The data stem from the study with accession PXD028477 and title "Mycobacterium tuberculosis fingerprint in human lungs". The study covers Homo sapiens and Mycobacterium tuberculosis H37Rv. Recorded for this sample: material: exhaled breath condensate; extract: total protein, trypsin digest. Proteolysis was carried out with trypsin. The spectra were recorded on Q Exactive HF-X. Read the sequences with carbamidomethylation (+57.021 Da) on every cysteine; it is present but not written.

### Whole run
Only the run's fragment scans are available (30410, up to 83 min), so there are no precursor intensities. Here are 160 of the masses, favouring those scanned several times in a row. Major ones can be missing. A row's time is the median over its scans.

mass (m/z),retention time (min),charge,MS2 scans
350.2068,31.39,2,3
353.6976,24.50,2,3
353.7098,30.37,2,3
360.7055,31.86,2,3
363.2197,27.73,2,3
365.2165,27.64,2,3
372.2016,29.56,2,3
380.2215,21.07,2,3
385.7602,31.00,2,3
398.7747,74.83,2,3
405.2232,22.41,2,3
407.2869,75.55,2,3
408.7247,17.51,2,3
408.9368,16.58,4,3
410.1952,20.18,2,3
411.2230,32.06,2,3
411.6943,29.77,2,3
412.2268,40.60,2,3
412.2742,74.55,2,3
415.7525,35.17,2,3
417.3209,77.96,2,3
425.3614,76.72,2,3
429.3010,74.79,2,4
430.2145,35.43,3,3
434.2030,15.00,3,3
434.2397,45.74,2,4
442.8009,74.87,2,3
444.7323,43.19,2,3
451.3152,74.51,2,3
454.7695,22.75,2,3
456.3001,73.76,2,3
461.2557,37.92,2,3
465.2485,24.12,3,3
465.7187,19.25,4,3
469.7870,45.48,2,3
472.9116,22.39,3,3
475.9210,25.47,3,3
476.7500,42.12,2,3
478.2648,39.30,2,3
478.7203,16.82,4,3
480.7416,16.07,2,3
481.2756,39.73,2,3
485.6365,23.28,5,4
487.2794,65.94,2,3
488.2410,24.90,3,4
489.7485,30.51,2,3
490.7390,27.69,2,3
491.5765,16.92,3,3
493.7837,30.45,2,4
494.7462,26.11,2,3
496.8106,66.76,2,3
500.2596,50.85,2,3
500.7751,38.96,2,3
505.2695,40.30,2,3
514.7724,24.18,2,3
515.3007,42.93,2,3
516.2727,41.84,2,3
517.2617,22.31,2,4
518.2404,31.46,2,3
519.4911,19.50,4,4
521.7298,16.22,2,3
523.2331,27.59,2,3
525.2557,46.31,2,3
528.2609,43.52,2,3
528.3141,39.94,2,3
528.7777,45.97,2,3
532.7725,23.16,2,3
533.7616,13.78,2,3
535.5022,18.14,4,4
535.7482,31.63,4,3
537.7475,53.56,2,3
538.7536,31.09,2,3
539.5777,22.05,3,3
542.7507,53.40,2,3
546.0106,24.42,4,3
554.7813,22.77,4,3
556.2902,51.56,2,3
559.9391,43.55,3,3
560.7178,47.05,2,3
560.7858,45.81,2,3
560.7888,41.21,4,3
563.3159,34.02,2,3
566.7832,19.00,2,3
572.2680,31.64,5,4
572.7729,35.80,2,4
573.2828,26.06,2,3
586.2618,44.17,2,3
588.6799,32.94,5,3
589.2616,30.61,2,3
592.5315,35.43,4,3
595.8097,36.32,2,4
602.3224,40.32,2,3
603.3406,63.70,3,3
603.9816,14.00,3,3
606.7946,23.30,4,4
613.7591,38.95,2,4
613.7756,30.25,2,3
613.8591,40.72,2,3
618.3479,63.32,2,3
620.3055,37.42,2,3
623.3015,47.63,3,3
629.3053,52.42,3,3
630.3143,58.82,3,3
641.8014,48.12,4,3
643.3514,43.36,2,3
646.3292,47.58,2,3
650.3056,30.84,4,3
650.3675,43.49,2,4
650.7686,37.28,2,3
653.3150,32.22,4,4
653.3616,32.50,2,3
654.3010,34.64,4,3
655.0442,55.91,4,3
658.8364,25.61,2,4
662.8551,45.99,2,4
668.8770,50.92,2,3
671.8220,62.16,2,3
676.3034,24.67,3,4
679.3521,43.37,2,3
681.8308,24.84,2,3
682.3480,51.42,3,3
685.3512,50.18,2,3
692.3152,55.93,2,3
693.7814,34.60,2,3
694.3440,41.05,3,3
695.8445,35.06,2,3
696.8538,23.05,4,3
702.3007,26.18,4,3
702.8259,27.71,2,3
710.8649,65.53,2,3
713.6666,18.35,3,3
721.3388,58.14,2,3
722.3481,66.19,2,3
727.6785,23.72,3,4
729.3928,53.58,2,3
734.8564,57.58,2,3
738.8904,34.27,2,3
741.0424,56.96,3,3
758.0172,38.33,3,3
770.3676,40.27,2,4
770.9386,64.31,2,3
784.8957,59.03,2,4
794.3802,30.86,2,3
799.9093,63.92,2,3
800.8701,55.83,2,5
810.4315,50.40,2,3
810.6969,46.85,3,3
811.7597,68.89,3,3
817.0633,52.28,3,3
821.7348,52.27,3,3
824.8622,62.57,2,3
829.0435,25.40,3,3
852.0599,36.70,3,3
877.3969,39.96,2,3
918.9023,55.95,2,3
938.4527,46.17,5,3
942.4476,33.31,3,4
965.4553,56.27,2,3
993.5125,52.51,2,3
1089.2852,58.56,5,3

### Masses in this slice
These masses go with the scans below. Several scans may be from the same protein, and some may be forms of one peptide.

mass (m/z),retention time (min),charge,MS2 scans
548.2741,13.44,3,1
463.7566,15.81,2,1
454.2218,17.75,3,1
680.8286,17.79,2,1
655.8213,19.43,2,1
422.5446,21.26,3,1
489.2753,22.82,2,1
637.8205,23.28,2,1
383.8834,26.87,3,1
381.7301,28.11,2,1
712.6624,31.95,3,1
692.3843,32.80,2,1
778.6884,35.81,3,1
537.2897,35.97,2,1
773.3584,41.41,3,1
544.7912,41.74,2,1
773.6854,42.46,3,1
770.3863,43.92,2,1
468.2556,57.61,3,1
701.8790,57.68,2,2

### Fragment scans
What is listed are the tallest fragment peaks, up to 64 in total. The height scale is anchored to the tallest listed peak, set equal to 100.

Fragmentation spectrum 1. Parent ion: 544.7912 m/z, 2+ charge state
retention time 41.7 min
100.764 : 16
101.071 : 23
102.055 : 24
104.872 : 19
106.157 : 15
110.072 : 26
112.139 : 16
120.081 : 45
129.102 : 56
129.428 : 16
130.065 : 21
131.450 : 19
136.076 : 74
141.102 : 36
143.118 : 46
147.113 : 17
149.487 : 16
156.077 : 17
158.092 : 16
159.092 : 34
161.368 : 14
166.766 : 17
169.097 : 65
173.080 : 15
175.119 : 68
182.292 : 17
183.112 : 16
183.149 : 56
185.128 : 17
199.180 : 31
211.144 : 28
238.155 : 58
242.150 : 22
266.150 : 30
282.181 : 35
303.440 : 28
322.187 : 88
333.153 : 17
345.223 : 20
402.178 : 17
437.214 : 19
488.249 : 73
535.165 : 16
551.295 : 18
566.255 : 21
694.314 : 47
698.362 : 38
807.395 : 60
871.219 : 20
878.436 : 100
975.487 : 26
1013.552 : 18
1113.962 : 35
Peak assignments: 175.119 [y1] | 322.187 [y2] | 437.214 [y3] | 566.255 [y4] | 694.314 [y5] | 807.395 [y6] | 878.436 [y7] | 975.487 [y8] | 488.249 [y8^2] | 211.144 [b2] | 282.181 [b3] | 158.092 [y1-NH3] | 183.149 [a2] | 141.102 [PA-CO internal] | 169.097 [PA internal] | 185.128 [AL internal] | 242.150 [LQ internal] | 101.071 [immonium Q] | 102.055 [immonium E] | 120.081 [immonium F]
Suggested sequence: LPALQEDFR
Conf.: 99%
From: Mce-family protein Mce4A (mce4A, I6YC99)

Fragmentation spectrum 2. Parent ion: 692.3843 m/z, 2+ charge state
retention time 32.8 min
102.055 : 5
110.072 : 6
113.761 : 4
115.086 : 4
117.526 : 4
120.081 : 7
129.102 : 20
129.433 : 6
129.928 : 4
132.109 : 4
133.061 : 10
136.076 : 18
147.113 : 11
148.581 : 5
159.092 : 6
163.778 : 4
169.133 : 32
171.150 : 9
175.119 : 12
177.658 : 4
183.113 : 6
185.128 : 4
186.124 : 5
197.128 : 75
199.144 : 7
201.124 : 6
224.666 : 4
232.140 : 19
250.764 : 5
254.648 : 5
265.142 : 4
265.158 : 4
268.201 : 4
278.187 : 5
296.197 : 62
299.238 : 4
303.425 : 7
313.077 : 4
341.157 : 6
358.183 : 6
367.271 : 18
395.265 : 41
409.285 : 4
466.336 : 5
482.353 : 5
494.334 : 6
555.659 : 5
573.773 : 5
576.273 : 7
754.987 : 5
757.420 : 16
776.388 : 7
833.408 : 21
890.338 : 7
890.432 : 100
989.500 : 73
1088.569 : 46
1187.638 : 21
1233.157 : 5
Peak assignments: 175.119 [y1] | 232.140 [y2] | 576.273 [y6] | 776.388 [y8] | 833.408 [y9] | 890.432 [y10] | 989.500 [y11] | 1088.569 [y12] | 1187.638 [y13] | 197.128 [b2] | 296.197 [b3] | 395.265 [b4] | 494.334 [b5] | 278.187 [b3-H2O] | 169.133 [a2] | 268.201 [a3] | 367.271 [a4] | 466.336 [a5] | 171.150 [VV-CO internal] | 183.113 [TV-H2O internal] | 199.144 [VV internal] | 201.124 [TV internal]
Suggested sequence: VPVVVGGTVATGDGR
Conf.: 99%
From: Conserved alanine valine rich protein (Rv3212, O05854)

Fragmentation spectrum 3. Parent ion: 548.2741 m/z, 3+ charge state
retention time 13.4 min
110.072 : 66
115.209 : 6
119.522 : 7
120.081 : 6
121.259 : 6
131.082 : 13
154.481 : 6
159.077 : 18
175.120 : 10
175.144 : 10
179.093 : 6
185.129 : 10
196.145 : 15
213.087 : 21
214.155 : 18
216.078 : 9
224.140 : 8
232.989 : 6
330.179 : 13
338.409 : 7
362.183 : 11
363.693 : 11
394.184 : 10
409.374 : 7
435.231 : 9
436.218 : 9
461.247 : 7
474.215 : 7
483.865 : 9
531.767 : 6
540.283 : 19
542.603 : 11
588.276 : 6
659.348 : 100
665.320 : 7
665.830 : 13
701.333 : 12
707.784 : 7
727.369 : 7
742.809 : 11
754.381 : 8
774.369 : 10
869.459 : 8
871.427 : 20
Peak assignments: 175.120 [y1] | 461.247 [y4] | 659.348 [y6] | 330.179 [y6^2] | 774.369 [y7] | 871.427 [y8] | 436.218 [y8^2] | 701.333 [y13^2] | 435.231 [b8^2] | 588.276 [y11-H2O^2] | 224.140 [b2-H2O] | 362.183 [b3-NH3] | 754.381 [b7-H2O] | 214.155 [a2] | 542.603 [prec-NH3^3] | 213.087 [PD internal] | 394.184 [HAGQ internal] | 110.072 [immonium H]
Suggested sequence: QIHAGQHPDPTTNAR
Conf.: 90%
From: Probable O-acetylhomoserine sulfhydrylase MetC (Homocysteine synthase) (O-acetylhomoserine (Thiol)-lyase) (OAH sulfhydrylase) (O-acetyl-L-homoserine sulfhydrylase) (metC, O53390)

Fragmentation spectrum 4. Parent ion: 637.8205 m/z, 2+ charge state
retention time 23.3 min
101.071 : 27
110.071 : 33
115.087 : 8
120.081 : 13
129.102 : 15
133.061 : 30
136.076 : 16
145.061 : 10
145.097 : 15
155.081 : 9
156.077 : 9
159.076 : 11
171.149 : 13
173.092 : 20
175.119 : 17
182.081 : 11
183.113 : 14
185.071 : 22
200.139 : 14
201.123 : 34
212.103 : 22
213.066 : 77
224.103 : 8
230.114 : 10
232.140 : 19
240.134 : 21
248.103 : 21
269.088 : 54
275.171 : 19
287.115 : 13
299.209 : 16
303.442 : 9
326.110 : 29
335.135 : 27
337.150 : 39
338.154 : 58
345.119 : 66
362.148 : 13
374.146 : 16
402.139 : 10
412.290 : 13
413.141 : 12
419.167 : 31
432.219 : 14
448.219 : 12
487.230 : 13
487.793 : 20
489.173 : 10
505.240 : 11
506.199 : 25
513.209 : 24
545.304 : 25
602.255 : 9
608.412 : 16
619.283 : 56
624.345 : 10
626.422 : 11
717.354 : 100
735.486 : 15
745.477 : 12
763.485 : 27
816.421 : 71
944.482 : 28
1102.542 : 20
Peak assignments: 175.119 [y1] | 232.140 [y2] | 432.219 [y4] | 545.304 [y5] | 717.354 [y7] | 816.421 [y8] | 944.482 [y9] | 1102.542 [y11] | 173.092 [b2] | 230.114 [b3] | 155.081 [b2-H2O] | 212.103 [b3-H2O] | 145.097 [a2] | 101.071 [immonium Q]
Suggested sequence: ATGTQVGDLAEGR
Conf.: 99%
From: 3-oxoacyl-[acyl-carrier-protein] synthase 2 (kasB, P9WQD7)

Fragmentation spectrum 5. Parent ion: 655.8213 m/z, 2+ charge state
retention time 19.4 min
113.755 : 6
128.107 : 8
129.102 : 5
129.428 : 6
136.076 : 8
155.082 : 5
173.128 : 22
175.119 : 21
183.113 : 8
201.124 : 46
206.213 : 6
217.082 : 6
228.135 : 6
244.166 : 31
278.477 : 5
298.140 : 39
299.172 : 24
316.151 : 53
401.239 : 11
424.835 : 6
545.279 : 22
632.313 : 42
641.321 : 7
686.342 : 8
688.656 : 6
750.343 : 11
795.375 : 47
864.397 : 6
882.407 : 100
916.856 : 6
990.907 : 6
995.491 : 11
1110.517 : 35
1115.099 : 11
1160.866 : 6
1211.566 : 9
Peak assignments: 175.119 [y1] | 545.279 [y5] | 632.313 [y6] | 795.375 [y7] | 882.407 [y8] | 995.491 [y9] | 1110.517 [y10] | 1211.566 [y11] | 201.124 [b2] | 316.151 [b3] | 864.397 [y8-H2O] | 183.113 [b2-H2O] | 298.140 [b3-H2O] | 173.128 [a2] | 217.082 [TD internal] | 136.076 [immonium Y]
Suggested sequence: VTDISYSGNQAR
Conf.: 99%
From: Mce-family protein Mce4A (mce4A, I6YC99)

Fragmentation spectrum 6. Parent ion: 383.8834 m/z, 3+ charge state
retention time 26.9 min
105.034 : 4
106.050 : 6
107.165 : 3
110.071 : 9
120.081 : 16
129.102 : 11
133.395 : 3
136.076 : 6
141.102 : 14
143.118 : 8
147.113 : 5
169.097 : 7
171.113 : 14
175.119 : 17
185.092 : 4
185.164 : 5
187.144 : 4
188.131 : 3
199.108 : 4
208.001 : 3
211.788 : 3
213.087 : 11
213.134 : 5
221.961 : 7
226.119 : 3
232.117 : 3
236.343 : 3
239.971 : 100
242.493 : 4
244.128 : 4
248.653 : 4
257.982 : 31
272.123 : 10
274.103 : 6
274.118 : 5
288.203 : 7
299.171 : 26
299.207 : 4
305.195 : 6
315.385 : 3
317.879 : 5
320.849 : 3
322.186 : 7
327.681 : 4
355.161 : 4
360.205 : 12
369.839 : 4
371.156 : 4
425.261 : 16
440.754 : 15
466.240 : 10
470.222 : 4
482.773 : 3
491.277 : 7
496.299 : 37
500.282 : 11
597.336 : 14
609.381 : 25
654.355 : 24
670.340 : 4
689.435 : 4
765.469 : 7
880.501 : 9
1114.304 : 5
Peak assignments: 175.119 [y1] | 288.203 [y2] | 425.261 [y3] | 213.134 [y3^2] | 496.299 [y4] | 248.653 [y4^2] | 609.381 [y5] | 305.195 [y5^2] | 765.469 [y7] | 880.501 [y8] | 440.754 [y8^2] | 491.277 [y9^2] | 360.205 [y10^3] | 169.097 [b2] | 141.102 [a2] | 272.123 [N(+0.98)GV internal] | 274.103 [TN(+0.98)G internal] | 322.186 [IAH internal] | 371.156 [PTN(+0.98)G internal] | 470.222 [PTN(+0.98)GV internal] | 110.071 [immonium H]
Suggested sequence: APTN(+0.98)GVIAHLR
Conf.: 99%
From: Type 1 encapsulin shell protein (enc, I6WZG6)

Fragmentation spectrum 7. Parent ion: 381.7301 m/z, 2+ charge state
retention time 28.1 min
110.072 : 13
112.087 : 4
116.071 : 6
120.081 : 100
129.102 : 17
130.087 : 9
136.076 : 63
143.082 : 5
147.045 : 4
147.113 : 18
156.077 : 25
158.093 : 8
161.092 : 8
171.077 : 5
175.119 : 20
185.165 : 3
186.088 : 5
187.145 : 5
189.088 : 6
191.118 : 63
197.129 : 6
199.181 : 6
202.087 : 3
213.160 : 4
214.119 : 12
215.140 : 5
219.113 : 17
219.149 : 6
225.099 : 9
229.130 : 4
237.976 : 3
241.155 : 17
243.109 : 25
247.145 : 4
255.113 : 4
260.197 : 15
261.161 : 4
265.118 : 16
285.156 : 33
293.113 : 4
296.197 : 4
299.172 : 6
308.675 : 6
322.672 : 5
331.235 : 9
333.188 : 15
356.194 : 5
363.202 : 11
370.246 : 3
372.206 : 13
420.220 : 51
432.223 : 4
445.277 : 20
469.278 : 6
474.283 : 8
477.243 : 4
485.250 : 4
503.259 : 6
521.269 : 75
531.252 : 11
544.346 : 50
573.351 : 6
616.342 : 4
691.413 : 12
Peak assignments: 147.113 [y1] | 260.197 [y2] | 331.235 [y3] | 445.277 [y4] | 544.346 [y5] | 691.413 [y6] | 219.113 [b2] | 432.223 [b4] | 503.259 [b5] | 616.342 [b6] | 129.102 [y1-H2O] | 130.087 [y1-NH3] | 485.250 [b5-H2O] | 191.118 [a2] | 285.156 [VNA internal] | 299.172 [NAL internal] | 120.081 [immonium F]
Suggested sequence: AFVNALK
Conf.: 99%
From: Probable O-acetylhomoserine sulfhydrylase MetC (Homocysteine synthase) (O-acetylhomoserine (Thiol)-lyase) (OAH sulfhydrylase) (O-acetyl-L-homoserine sulfhydrylase) (metC, O53390)

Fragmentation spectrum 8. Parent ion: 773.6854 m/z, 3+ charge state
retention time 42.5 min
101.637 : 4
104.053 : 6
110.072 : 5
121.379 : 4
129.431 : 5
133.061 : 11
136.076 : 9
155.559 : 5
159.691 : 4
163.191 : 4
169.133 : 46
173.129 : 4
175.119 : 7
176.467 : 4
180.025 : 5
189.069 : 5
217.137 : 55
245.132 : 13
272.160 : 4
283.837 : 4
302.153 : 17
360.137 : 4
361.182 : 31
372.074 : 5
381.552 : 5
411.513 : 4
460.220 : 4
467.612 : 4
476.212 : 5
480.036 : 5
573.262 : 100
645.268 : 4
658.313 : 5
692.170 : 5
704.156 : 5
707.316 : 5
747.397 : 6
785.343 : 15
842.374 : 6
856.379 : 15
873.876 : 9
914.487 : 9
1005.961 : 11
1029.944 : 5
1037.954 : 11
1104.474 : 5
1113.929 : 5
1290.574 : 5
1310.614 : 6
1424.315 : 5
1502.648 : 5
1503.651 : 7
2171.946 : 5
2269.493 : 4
Peak assignments: 175.119 [y1] | 361.182 [y3] | 476.212 [y4] | 573.262 [y5] | 785.343 [y7] | 856.379 [y8] | 873.876 [y16^2] | 1037.954 [y20^2] | 245.132 [b2] | 302.153 [b3] | 460.220 [b5] | 1005.961 [y20-CH4SO^2] | 217.137 [a2] | 189.069 [MG internal] | 272.160 [ASI internal] | 104.053 [immonium M] | 110.072 [immonium H]
Suggested sequence: IMGASITSDGFHM(+15.99)VAPDPN(+0.98)GER
Conf.: 90%
From: 3-oxoacyl-[acyl-carrier-protein] synthase 2 (kasB, P9WQD7)

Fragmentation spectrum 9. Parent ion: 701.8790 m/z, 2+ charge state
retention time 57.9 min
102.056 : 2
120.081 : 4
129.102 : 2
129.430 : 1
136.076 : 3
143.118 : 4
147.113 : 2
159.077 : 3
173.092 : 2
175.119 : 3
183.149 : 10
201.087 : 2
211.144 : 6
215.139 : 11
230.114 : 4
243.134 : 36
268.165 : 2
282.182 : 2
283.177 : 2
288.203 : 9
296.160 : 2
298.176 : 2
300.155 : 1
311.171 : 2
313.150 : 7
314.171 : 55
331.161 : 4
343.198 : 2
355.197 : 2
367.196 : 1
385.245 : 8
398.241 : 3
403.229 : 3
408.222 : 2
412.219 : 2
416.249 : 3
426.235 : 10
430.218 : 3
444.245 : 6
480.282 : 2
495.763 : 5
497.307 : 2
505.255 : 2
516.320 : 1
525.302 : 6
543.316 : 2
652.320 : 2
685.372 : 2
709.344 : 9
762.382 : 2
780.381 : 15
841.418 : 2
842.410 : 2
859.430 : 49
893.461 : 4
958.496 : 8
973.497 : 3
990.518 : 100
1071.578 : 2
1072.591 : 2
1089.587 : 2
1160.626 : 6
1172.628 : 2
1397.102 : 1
Peak assignments: 175.119 [y1] | 505.255 [y4] | 652.320 [y5] | 709.344 [y6] | 780.381 [y7] | 893.461 [y8] | 990.518 [y9] | 495.763 [y9^2] | 1089.587 [y10] | 1160.626 [y11] | 243.134 [b2] | 314.171 [b3] | 973.497 [y9-NH3] | 296.160 [b3-H2O] | 215.139 [a2] | 173.092 [EA-CO internal] | 183.149 [PI-CO internal] | 201.087 [EA internal] | 211.144 [PI internal] | 268.165 [AVP internal] | 282.182 [PIA internal] | 300.155 [EAV internal] | 102.056 [immonium E] | 120.081 [immonium F]
Suggested sequence: IEAVPIAGFAQMR
Conf.: 99%
From: 3-oxoacyl-[acyl-carrier-protein] synthase 2 (kasB, P9WQD7)

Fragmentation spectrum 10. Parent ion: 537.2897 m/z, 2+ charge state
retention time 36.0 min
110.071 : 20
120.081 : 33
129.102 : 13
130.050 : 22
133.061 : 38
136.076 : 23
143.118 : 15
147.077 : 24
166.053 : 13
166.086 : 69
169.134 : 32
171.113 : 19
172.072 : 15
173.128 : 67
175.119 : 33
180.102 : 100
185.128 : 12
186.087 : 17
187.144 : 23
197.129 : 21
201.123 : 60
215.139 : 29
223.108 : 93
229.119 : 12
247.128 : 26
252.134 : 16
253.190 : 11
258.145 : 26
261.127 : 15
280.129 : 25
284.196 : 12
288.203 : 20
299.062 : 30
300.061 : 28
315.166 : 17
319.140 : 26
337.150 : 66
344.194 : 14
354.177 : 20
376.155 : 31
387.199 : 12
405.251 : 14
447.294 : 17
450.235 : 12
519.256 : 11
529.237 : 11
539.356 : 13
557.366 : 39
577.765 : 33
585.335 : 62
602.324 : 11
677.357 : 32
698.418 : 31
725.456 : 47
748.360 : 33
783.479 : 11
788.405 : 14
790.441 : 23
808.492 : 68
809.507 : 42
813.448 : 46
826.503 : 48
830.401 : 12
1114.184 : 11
Peak assignments: 175.119 [y1] | 288.203 [y2] | 585.335 [y5] | 698.418 [y6] | 813.448 [y7] | 261.127 [b2] | 376.155 [b3] | 197.129 [b2-CH4SO]
Suggested sequence: IM(+15.99)DLPAEIR
Conf.: 90%
From: Long-chain-fatty-acid--CoA ligase FadD13 (fadD12, O06831)

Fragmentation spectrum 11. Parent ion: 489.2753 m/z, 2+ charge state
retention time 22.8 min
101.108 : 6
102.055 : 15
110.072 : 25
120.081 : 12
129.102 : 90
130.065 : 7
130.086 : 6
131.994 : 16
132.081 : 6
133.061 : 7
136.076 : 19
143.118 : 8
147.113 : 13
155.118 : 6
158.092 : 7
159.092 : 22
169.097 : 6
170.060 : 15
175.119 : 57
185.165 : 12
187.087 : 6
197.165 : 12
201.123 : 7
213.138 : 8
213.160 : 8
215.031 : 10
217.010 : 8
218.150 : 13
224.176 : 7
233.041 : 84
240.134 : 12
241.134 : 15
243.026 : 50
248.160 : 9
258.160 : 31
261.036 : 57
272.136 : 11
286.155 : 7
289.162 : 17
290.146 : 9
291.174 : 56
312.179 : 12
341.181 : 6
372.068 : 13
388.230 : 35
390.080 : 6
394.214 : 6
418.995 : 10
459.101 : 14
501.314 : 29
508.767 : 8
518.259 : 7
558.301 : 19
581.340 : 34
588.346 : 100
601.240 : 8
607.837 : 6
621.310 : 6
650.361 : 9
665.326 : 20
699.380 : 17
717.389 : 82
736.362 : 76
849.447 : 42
Peak assignments: 175.119 [y1] | 290.146 [y2] | 518.259 [y4] | 665.326 [y5] | 736.362 [y6] | 849.447 [y7] | 158.092 [y1-NH3] | 272.136 [y2-H2O] | 224.176 [b2-H2O] | 101.108 [a1] | 102.055 [immonium E] | 120.081 [immonium F]
Suggested sequence: KLAFVEDR
Conf.: 99%
From: Type 1 encapsulin shell protein (enc, I6WZG6)

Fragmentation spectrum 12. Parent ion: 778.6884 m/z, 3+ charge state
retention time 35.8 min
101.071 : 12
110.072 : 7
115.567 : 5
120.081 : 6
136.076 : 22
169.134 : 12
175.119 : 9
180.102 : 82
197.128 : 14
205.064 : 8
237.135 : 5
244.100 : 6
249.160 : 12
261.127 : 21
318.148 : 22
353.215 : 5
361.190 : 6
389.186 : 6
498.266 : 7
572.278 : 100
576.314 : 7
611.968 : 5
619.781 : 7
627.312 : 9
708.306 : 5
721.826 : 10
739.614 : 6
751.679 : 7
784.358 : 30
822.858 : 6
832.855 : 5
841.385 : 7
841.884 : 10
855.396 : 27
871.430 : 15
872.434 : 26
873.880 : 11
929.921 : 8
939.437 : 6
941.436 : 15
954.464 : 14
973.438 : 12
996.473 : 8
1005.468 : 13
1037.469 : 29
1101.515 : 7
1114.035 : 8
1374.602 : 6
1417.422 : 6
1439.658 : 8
Peak assignments: 175.119 [y1] | 572.278 [y5] | 784.358 [y7] | 855.396 [y8] | 954.464 [y9] | 619.781 [y11^2] | 721.826 [y13^2] | 822.858 [y15^2] | 929.921 [y17^2] | 973.438 [y18^2] | 1037.469 [y20^2] | 261.127 [b2] | 318.148 [b3] | 389.186 [b4] | 941.436 [y18-CH4SO^2] | 1005.468 [y20-CH4SO^2] | 197.128 [b2-CH4SO] | 361.190 [a4] | 205.064 [M(+15.99)G internal] | 110.072 [immonium H] | 120.081 [immonium F]
Suggested sequence: IM(+15.99)GASITSDGFHM(+15.99)VAPDPNGER
Conf.: 99%
From: 3-oxoacyl-[acyl-carrier-protein] synthase 2 (kasB, P9WQD7)

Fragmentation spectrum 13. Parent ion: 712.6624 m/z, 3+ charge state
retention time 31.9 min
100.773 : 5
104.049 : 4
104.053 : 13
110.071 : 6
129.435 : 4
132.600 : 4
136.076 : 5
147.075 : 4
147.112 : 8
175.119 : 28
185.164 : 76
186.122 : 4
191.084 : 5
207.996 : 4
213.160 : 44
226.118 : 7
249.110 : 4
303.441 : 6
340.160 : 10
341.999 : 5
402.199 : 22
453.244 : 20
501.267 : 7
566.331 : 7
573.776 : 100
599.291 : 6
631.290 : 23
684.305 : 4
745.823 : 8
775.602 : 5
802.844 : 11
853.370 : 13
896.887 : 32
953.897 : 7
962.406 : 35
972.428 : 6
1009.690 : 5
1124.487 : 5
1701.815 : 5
Peak assignments: 175.119 [y1] | 573.776 [y10^2] | 631.290 [y11^2] | 745.823 [y13^2] | 802.844 [y14^2] | 853.370 [y15^2] | 896.887 [y16^2] | 962.406 [y17^2] | 213.160 [b2] | 953.897 [y17-NH3^2] | 185.164 [a2] | 226.118 [PAG internal] | 104.053 [immonium M]
Suggested sequence: IVMSTNNDDPAGACRPFDR
Conf.: 90%
From: 3-oxoacyl-[acyl-carrier-protein] synthase 2 (kasB, P9WQD7)

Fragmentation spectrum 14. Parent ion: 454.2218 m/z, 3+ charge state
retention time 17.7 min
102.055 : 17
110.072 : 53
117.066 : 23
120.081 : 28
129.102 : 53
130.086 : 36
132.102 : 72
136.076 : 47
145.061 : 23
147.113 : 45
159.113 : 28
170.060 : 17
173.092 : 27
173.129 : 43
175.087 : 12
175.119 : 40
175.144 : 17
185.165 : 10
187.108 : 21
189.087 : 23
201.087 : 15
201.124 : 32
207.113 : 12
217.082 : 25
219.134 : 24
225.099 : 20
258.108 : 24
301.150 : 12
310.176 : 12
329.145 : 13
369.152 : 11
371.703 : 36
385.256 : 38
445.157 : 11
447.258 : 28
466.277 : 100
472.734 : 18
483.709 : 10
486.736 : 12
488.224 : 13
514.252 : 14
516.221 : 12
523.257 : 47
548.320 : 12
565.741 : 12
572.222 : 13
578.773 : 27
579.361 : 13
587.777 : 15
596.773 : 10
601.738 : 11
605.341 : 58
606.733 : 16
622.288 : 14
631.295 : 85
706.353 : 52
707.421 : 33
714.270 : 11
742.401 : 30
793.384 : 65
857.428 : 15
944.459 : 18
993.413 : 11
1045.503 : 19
Peak assignments: 175.119 [y1] | 385.256 [y3] | 548.320 [y4] | 605.341 [y5] | 742.401 [y6] | 371.703 [y6^2] | 857.428 [y7] | 944.459 [y8] | 472.734 [y8^2] | 1045.503 [y9] | 523.257 [y9^2] | 587.777 [y10^2] | 631.295 [y11^2] | 187.108 [b2] | 514.252 [y9-H2O^2] | 578.773 [y10-H2O^2] | 622.288 [y11-H2O^2] | 159.113 [a2] | 102.055 [immonium E] | 110.072 [immonium H] | 136.076 [immonium Y]
Suggested sequence: VSETSDHGYPIR
Conf.: 99%
From: Type 1 encapsulin shell protein (enc, I6WZG6)

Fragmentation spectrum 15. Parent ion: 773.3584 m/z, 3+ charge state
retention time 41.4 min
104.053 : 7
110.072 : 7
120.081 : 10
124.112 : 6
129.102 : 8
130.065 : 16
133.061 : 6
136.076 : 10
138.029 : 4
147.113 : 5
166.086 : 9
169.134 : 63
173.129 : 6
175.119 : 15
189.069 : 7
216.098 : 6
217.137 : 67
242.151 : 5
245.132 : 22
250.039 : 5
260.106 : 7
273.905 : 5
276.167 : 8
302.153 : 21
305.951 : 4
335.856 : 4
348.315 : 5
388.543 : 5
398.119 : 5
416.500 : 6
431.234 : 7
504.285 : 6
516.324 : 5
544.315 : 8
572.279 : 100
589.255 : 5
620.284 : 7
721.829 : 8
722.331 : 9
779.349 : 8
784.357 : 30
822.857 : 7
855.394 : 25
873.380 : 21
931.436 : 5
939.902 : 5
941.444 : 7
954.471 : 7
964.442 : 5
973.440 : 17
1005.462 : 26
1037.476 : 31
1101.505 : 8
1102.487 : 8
Against scan 12, this peptide measures about 15.99 Da lighter. The peaks in common include scan 12's y5, y7, y8, y9, y13^2, y15^2, y18^2 and y20^2. Moved by the same mass: scan 12's b2 to 245.132, b3 to 302.153.
Peak assignments: 175.119 [y1] | 572.279 [y5] | 784.357 [y7] | 855.394 [y8] | 954.471 [y9] | 1101.505 [y10] | 721.829 [y13^2] | 779.349 [y14^2] | 822.857 [y15^2] | 873.380 [y16^2] | 973.440 [y18^2] | 1037.476 [y20^2] | 245.132 [b2] | 302.153 [b3] | 941.444 [y18-CH4SO^2] | 964.442 [y18-H2O^2] | 217.137 [a2] | 189.069 [MG internal] | 216.098 [GAS internal] | 260.106 [MGA internal] | 104.053 [immonium M] | 110.072 [immonium H] | 120.081 [immonium F] | 722.331 [y13^2 iso1]
Suggested sequence: IMGASITSDGFHM(+15.99)VAPDPNGER
Conf.: 99%
From: 3-oxoacyl-[acyl-carrier-protein] synthase 2 (kasB, P9WQD7)

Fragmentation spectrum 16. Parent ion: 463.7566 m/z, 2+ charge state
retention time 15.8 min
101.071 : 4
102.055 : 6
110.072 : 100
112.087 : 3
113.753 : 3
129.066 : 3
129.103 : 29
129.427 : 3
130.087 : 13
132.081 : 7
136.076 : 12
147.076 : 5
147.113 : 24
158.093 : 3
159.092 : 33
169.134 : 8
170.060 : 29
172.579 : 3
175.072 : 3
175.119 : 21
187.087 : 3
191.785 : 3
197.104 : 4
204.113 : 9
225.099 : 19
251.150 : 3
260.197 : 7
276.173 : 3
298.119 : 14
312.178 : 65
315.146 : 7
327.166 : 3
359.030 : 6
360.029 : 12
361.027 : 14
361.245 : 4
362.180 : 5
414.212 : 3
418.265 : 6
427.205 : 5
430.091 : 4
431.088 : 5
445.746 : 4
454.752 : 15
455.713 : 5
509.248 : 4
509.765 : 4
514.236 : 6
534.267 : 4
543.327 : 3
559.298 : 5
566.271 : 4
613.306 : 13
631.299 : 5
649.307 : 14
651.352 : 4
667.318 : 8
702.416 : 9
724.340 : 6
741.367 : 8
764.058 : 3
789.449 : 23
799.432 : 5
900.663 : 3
Peak assignments: 147.113 [y1] | 260.197 [y2] | 361.245 [y3] | 418.265 [y4] | 702.416 [y8] | 789.449 [y9] | 225.099 [b2] | 509.248 [b6] | 566.271 [b7] | 667.318 [b8] | 129.103 [y1-H2O] | 130.087 [y1-NH3] | 649.307 [b8-H2O] | 197.104 [a2] | 454.752 [prec-H2O^2] | 110.072 [immonium H]
Suggested sequence: HSGGGIGTLK
Conf.: 99%
From: Long-chain-fatty-acid--CoA ligase FadD13 (fadD12, O06831)

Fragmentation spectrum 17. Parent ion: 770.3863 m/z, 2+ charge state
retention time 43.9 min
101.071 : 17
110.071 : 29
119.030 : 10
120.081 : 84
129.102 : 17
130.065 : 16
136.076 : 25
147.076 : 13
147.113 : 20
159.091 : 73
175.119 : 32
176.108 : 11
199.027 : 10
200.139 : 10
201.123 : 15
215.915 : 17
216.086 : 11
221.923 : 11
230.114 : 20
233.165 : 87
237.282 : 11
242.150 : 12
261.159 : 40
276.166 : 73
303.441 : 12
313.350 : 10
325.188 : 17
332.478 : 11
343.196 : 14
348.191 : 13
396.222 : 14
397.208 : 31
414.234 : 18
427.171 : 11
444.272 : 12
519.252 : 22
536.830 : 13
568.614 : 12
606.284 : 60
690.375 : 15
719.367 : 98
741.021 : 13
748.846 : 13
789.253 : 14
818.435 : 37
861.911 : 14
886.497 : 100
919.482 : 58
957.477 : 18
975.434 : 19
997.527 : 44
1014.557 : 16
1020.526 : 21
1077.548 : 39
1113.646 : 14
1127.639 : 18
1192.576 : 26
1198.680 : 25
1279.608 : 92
Peak assignments: 175.119 [y1] | 276.166 [y2] | 519.252 [y5] | 606.284 [y6] | 719.367 [y7] | 818.435 [y8] | 919.482 [y9] | 1020.526 [y10] | 1077.548 [y11] | 1192.576 [y12] | 1279.608 [y13] | 261.159 [b2] | 348.191 [b3] | 233.165 [a2] | 201.123 [TV internal] | 120.081 [immonium F]
Suggested sequence: LFSDGTTVLSAGDTR
Conf.: 99%
From: Conserved alanine valine rich protein (Rv3212, O05854)
Apparently also in the isolation window: QTLAIQPVSIGSAGAK (2+, m/z 770.94): 147.113 [y1] | 230.114 [b2] | 343.196 [b3] | 414.234 [b4] | 690.375 [y8] | 886.497 [y10] | 1014.557 [y11] | 1127.639 [y12] | 1198.680 [y13]

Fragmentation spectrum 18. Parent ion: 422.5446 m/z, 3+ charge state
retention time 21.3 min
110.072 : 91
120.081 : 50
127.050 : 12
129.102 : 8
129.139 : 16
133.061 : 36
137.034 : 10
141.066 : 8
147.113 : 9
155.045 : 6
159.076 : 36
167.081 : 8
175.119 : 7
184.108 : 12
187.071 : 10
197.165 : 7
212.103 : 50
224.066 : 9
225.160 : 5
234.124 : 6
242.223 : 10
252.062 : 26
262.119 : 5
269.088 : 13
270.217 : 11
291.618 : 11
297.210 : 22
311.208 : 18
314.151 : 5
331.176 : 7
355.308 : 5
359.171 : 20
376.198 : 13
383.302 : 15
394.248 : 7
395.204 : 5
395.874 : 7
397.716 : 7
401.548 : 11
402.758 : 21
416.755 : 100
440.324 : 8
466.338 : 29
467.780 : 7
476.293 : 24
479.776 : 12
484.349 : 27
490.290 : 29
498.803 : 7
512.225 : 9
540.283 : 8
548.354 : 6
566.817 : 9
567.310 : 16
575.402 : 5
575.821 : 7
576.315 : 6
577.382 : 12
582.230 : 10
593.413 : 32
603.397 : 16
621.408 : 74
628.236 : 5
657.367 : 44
Peak assignments: 175.119 [y1] | 657.367 [y6] | 397.716 [y7^2] | 540.283 [y10^2] | 187.071 [b2] | 159.076 [a2] | 110.072 [immonium H]
Suggested sequence: DADGLHPTNLGR
Conf.: 90%
From: Bifunctional protein FolD (folD, P9WG81)

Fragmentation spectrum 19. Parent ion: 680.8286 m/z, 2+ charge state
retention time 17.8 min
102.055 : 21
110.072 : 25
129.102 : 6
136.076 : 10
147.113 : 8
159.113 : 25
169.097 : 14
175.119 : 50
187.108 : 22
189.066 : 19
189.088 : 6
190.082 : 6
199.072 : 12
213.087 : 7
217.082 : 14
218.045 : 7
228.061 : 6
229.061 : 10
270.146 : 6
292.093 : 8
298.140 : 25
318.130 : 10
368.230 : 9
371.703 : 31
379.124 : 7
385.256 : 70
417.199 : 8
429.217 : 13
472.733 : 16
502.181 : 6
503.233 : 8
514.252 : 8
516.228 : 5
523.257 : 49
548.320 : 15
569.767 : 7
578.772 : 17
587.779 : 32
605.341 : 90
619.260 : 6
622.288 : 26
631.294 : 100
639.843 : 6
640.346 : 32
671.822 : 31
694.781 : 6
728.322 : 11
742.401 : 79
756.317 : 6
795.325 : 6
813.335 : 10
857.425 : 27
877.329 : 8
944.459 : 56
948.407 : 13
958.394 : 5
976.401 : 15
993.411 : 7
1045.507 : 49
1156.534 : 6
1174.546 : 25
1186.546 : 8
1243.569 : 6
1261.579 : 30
The same neutral mass as scan 14, in a different charge state and at about the same time. The peaks in common include scan 14's y6^2, y7, y8, y8^2, y9, y9^2, y10^2 and y11^2.
Peak assignments: 175.119 [y1] | 385.256 [y3] | 548.320 [y4] | 605.341 [y5] | 742.401 [y6] | 371.703 [y6^2] | 857.425 [y7] | 429.217 [y7^2] | 944.459 [y8] | 472.733 [y8^2] | 1045.507 [y9] | 523.257 [y9^2] | 1174.546 [y10] | 587.779 [y10^2] | 1261.579 [y11] | 631.294 [y11^2] | 187.108 [b2] | 417.199 [b4] | 619.260 [b6] | 756.317 [b7] | 813.335 [b8] | 976.401 [b9] | 1186.546 [b11] | 368.230 [y3-NH3] | 514.252 [y9-H2O^2] | 1156.534 [y10-H2O] | 578.772 [y10-H2O^2] | 1243.569 [y11-H2O] | 622.288 [y11-H2O^2] | 169.097 [b2-H2O] | 298.140 [b3-H2O] | 795.325 [b8-H2O] | 958.394 [b9-H2O] | 159.113 [a2] | 728.322 [a7] | 948.407 [a9] | 671.822 [prec-H2O^2] | 189.088 [TS internal] | 199.072 [SE-H2O internal] | 217.082 [SE internal] | 318.130 [SET internal] | 102.055 [immonium E] | 110.072 [immonium H] | 136.076 [immonium Y]
Suggested sequence: VSETSDHGYPIR
Conf.: 99%
From: Type 1 encapsulin shell protein (enc, I6WZG6)

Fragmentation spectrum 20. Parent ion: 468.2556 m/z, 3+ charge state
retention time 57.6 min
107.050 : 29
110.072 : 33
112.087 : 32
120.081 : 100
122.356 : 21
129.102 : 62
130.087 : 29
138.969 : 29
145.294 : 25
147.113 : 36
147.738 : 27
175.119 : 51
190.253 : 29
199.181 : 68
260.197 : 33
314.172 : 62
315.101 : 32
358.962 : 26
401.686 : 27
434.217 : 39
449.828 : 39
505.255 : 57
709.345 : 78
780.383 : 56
The same neutral mass as scan 9, at another charge and at about the same time. The peaks in common include that scan's b3, y1, y4, y6 and y7.
Peak assignments: 175.119 [y1] | 434.217 [y3] | 505.255 [y4] | 709.345 [y6] | 780.383 [y7] | 314.172 [b3] | 112.087 [immonium R-NH3] | 120.081 [immonium F]
Suggested sequence: IEAVPIAGFAQMR
Conf.: 99%
From: 3-oxoacyl-[acyl-carrier-protein] synthase 2 (kasB, P9WQD7)

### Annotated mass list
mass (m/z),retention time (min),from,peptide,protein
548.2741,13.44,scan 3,QIHAGQHPDPTTNAR,metC
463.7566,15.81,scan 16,HSGGGIGTLK,fadD12
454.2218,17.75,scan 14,VSETSDHGYPIR,enc
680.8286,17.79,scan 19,VSETSDHGYPIR,enc
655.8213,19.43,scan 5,VTDISYSGNQAR,mce4A
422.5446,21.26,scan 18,DADGLHPTNLGR,folD
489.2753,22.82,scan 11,KLAFVEDR,enc
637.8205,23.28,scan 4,ATGTQVGDLAEGR,kasB
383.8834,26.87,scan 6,APTN(+0.98)GVIAHLR,enc
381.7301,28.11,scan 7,AFVNALK,metC
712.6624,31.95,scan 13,IVMSTNNDDPAGACRPFDR,kasB
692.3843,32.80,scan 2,VPVVVGGTVATGDGR,Conserved alanine valine rich protein (O05854)
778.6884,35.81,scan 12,IM(+15.99)GASITSDGFHM(+15.99)VAPDPNGER,kasB
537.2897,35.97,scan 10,IM(+15.99)DLPAEIR,fadD12
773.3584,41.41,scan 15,IMGASITSDGFHM(+15.99)VAPDPNGER,kasB
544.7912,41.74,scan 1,LPALQEDFR,mce4A
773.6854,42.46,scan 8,IMGASITSDGFHM(+15.99)VAPDPN(+0.98)GER,kasB
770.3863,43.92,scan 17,LFSDGTTVLSAGDTR,Conserved alanine valine rich protein (O05854)
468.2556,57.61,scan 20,IEAVPIAGFAQMR,kasB
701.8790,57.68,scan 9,IEAVPIAGFAQMR,kasB

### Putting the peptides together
- Scans 1 and 5: 2 peptides of Mce-family protein Mce4A (mce4A, I6YC99). These scans cover residues 70-81 and 196-204 of its 400 residues.
- Scans 2 and 17: 2 peptides of Conserved alanine valine rich protein (Rv3212, O05854). These scans cover residues 73-87 and 156-170 of its 407 residues.
- Scans 3 and 7: 2 peptides of Probable O-acetylhomoserine sulfhydrylase MetC (Homocysteine synthase) (O-acetylhomoserine (Thiol)-lyase) (OAH sulfhydrylase) (O-acetyl-L-homoserine sulfhydrylase) (metC, O53390). These scans cover residues 22-36 and 366-372 of its 449 residues.
- Scans 4, 8, 9, 12, 13, 15 and 20: 4 peptides of 3-oxoacyl-[acyl-carrier-protein] synthase 2 (kasB, P9WQD7). These scans cover residues 201-232, 265-286 and 312-324 of its 417 residues.
- Scans 6, 11, 14 and 19: 3 peptides of Type 1 encapsulin shell protein (enc, I6WZG6). These scans cover residues 60-70, 110-117 and 181-192 of its 265 residues.
- Scans 10 and 16: 2 peptides of Long-chain-fatty-acid--CoA ligase FadD13 (fadD12, O06831). These scans cover residues 212-221 and 293-301 of its 535 residues.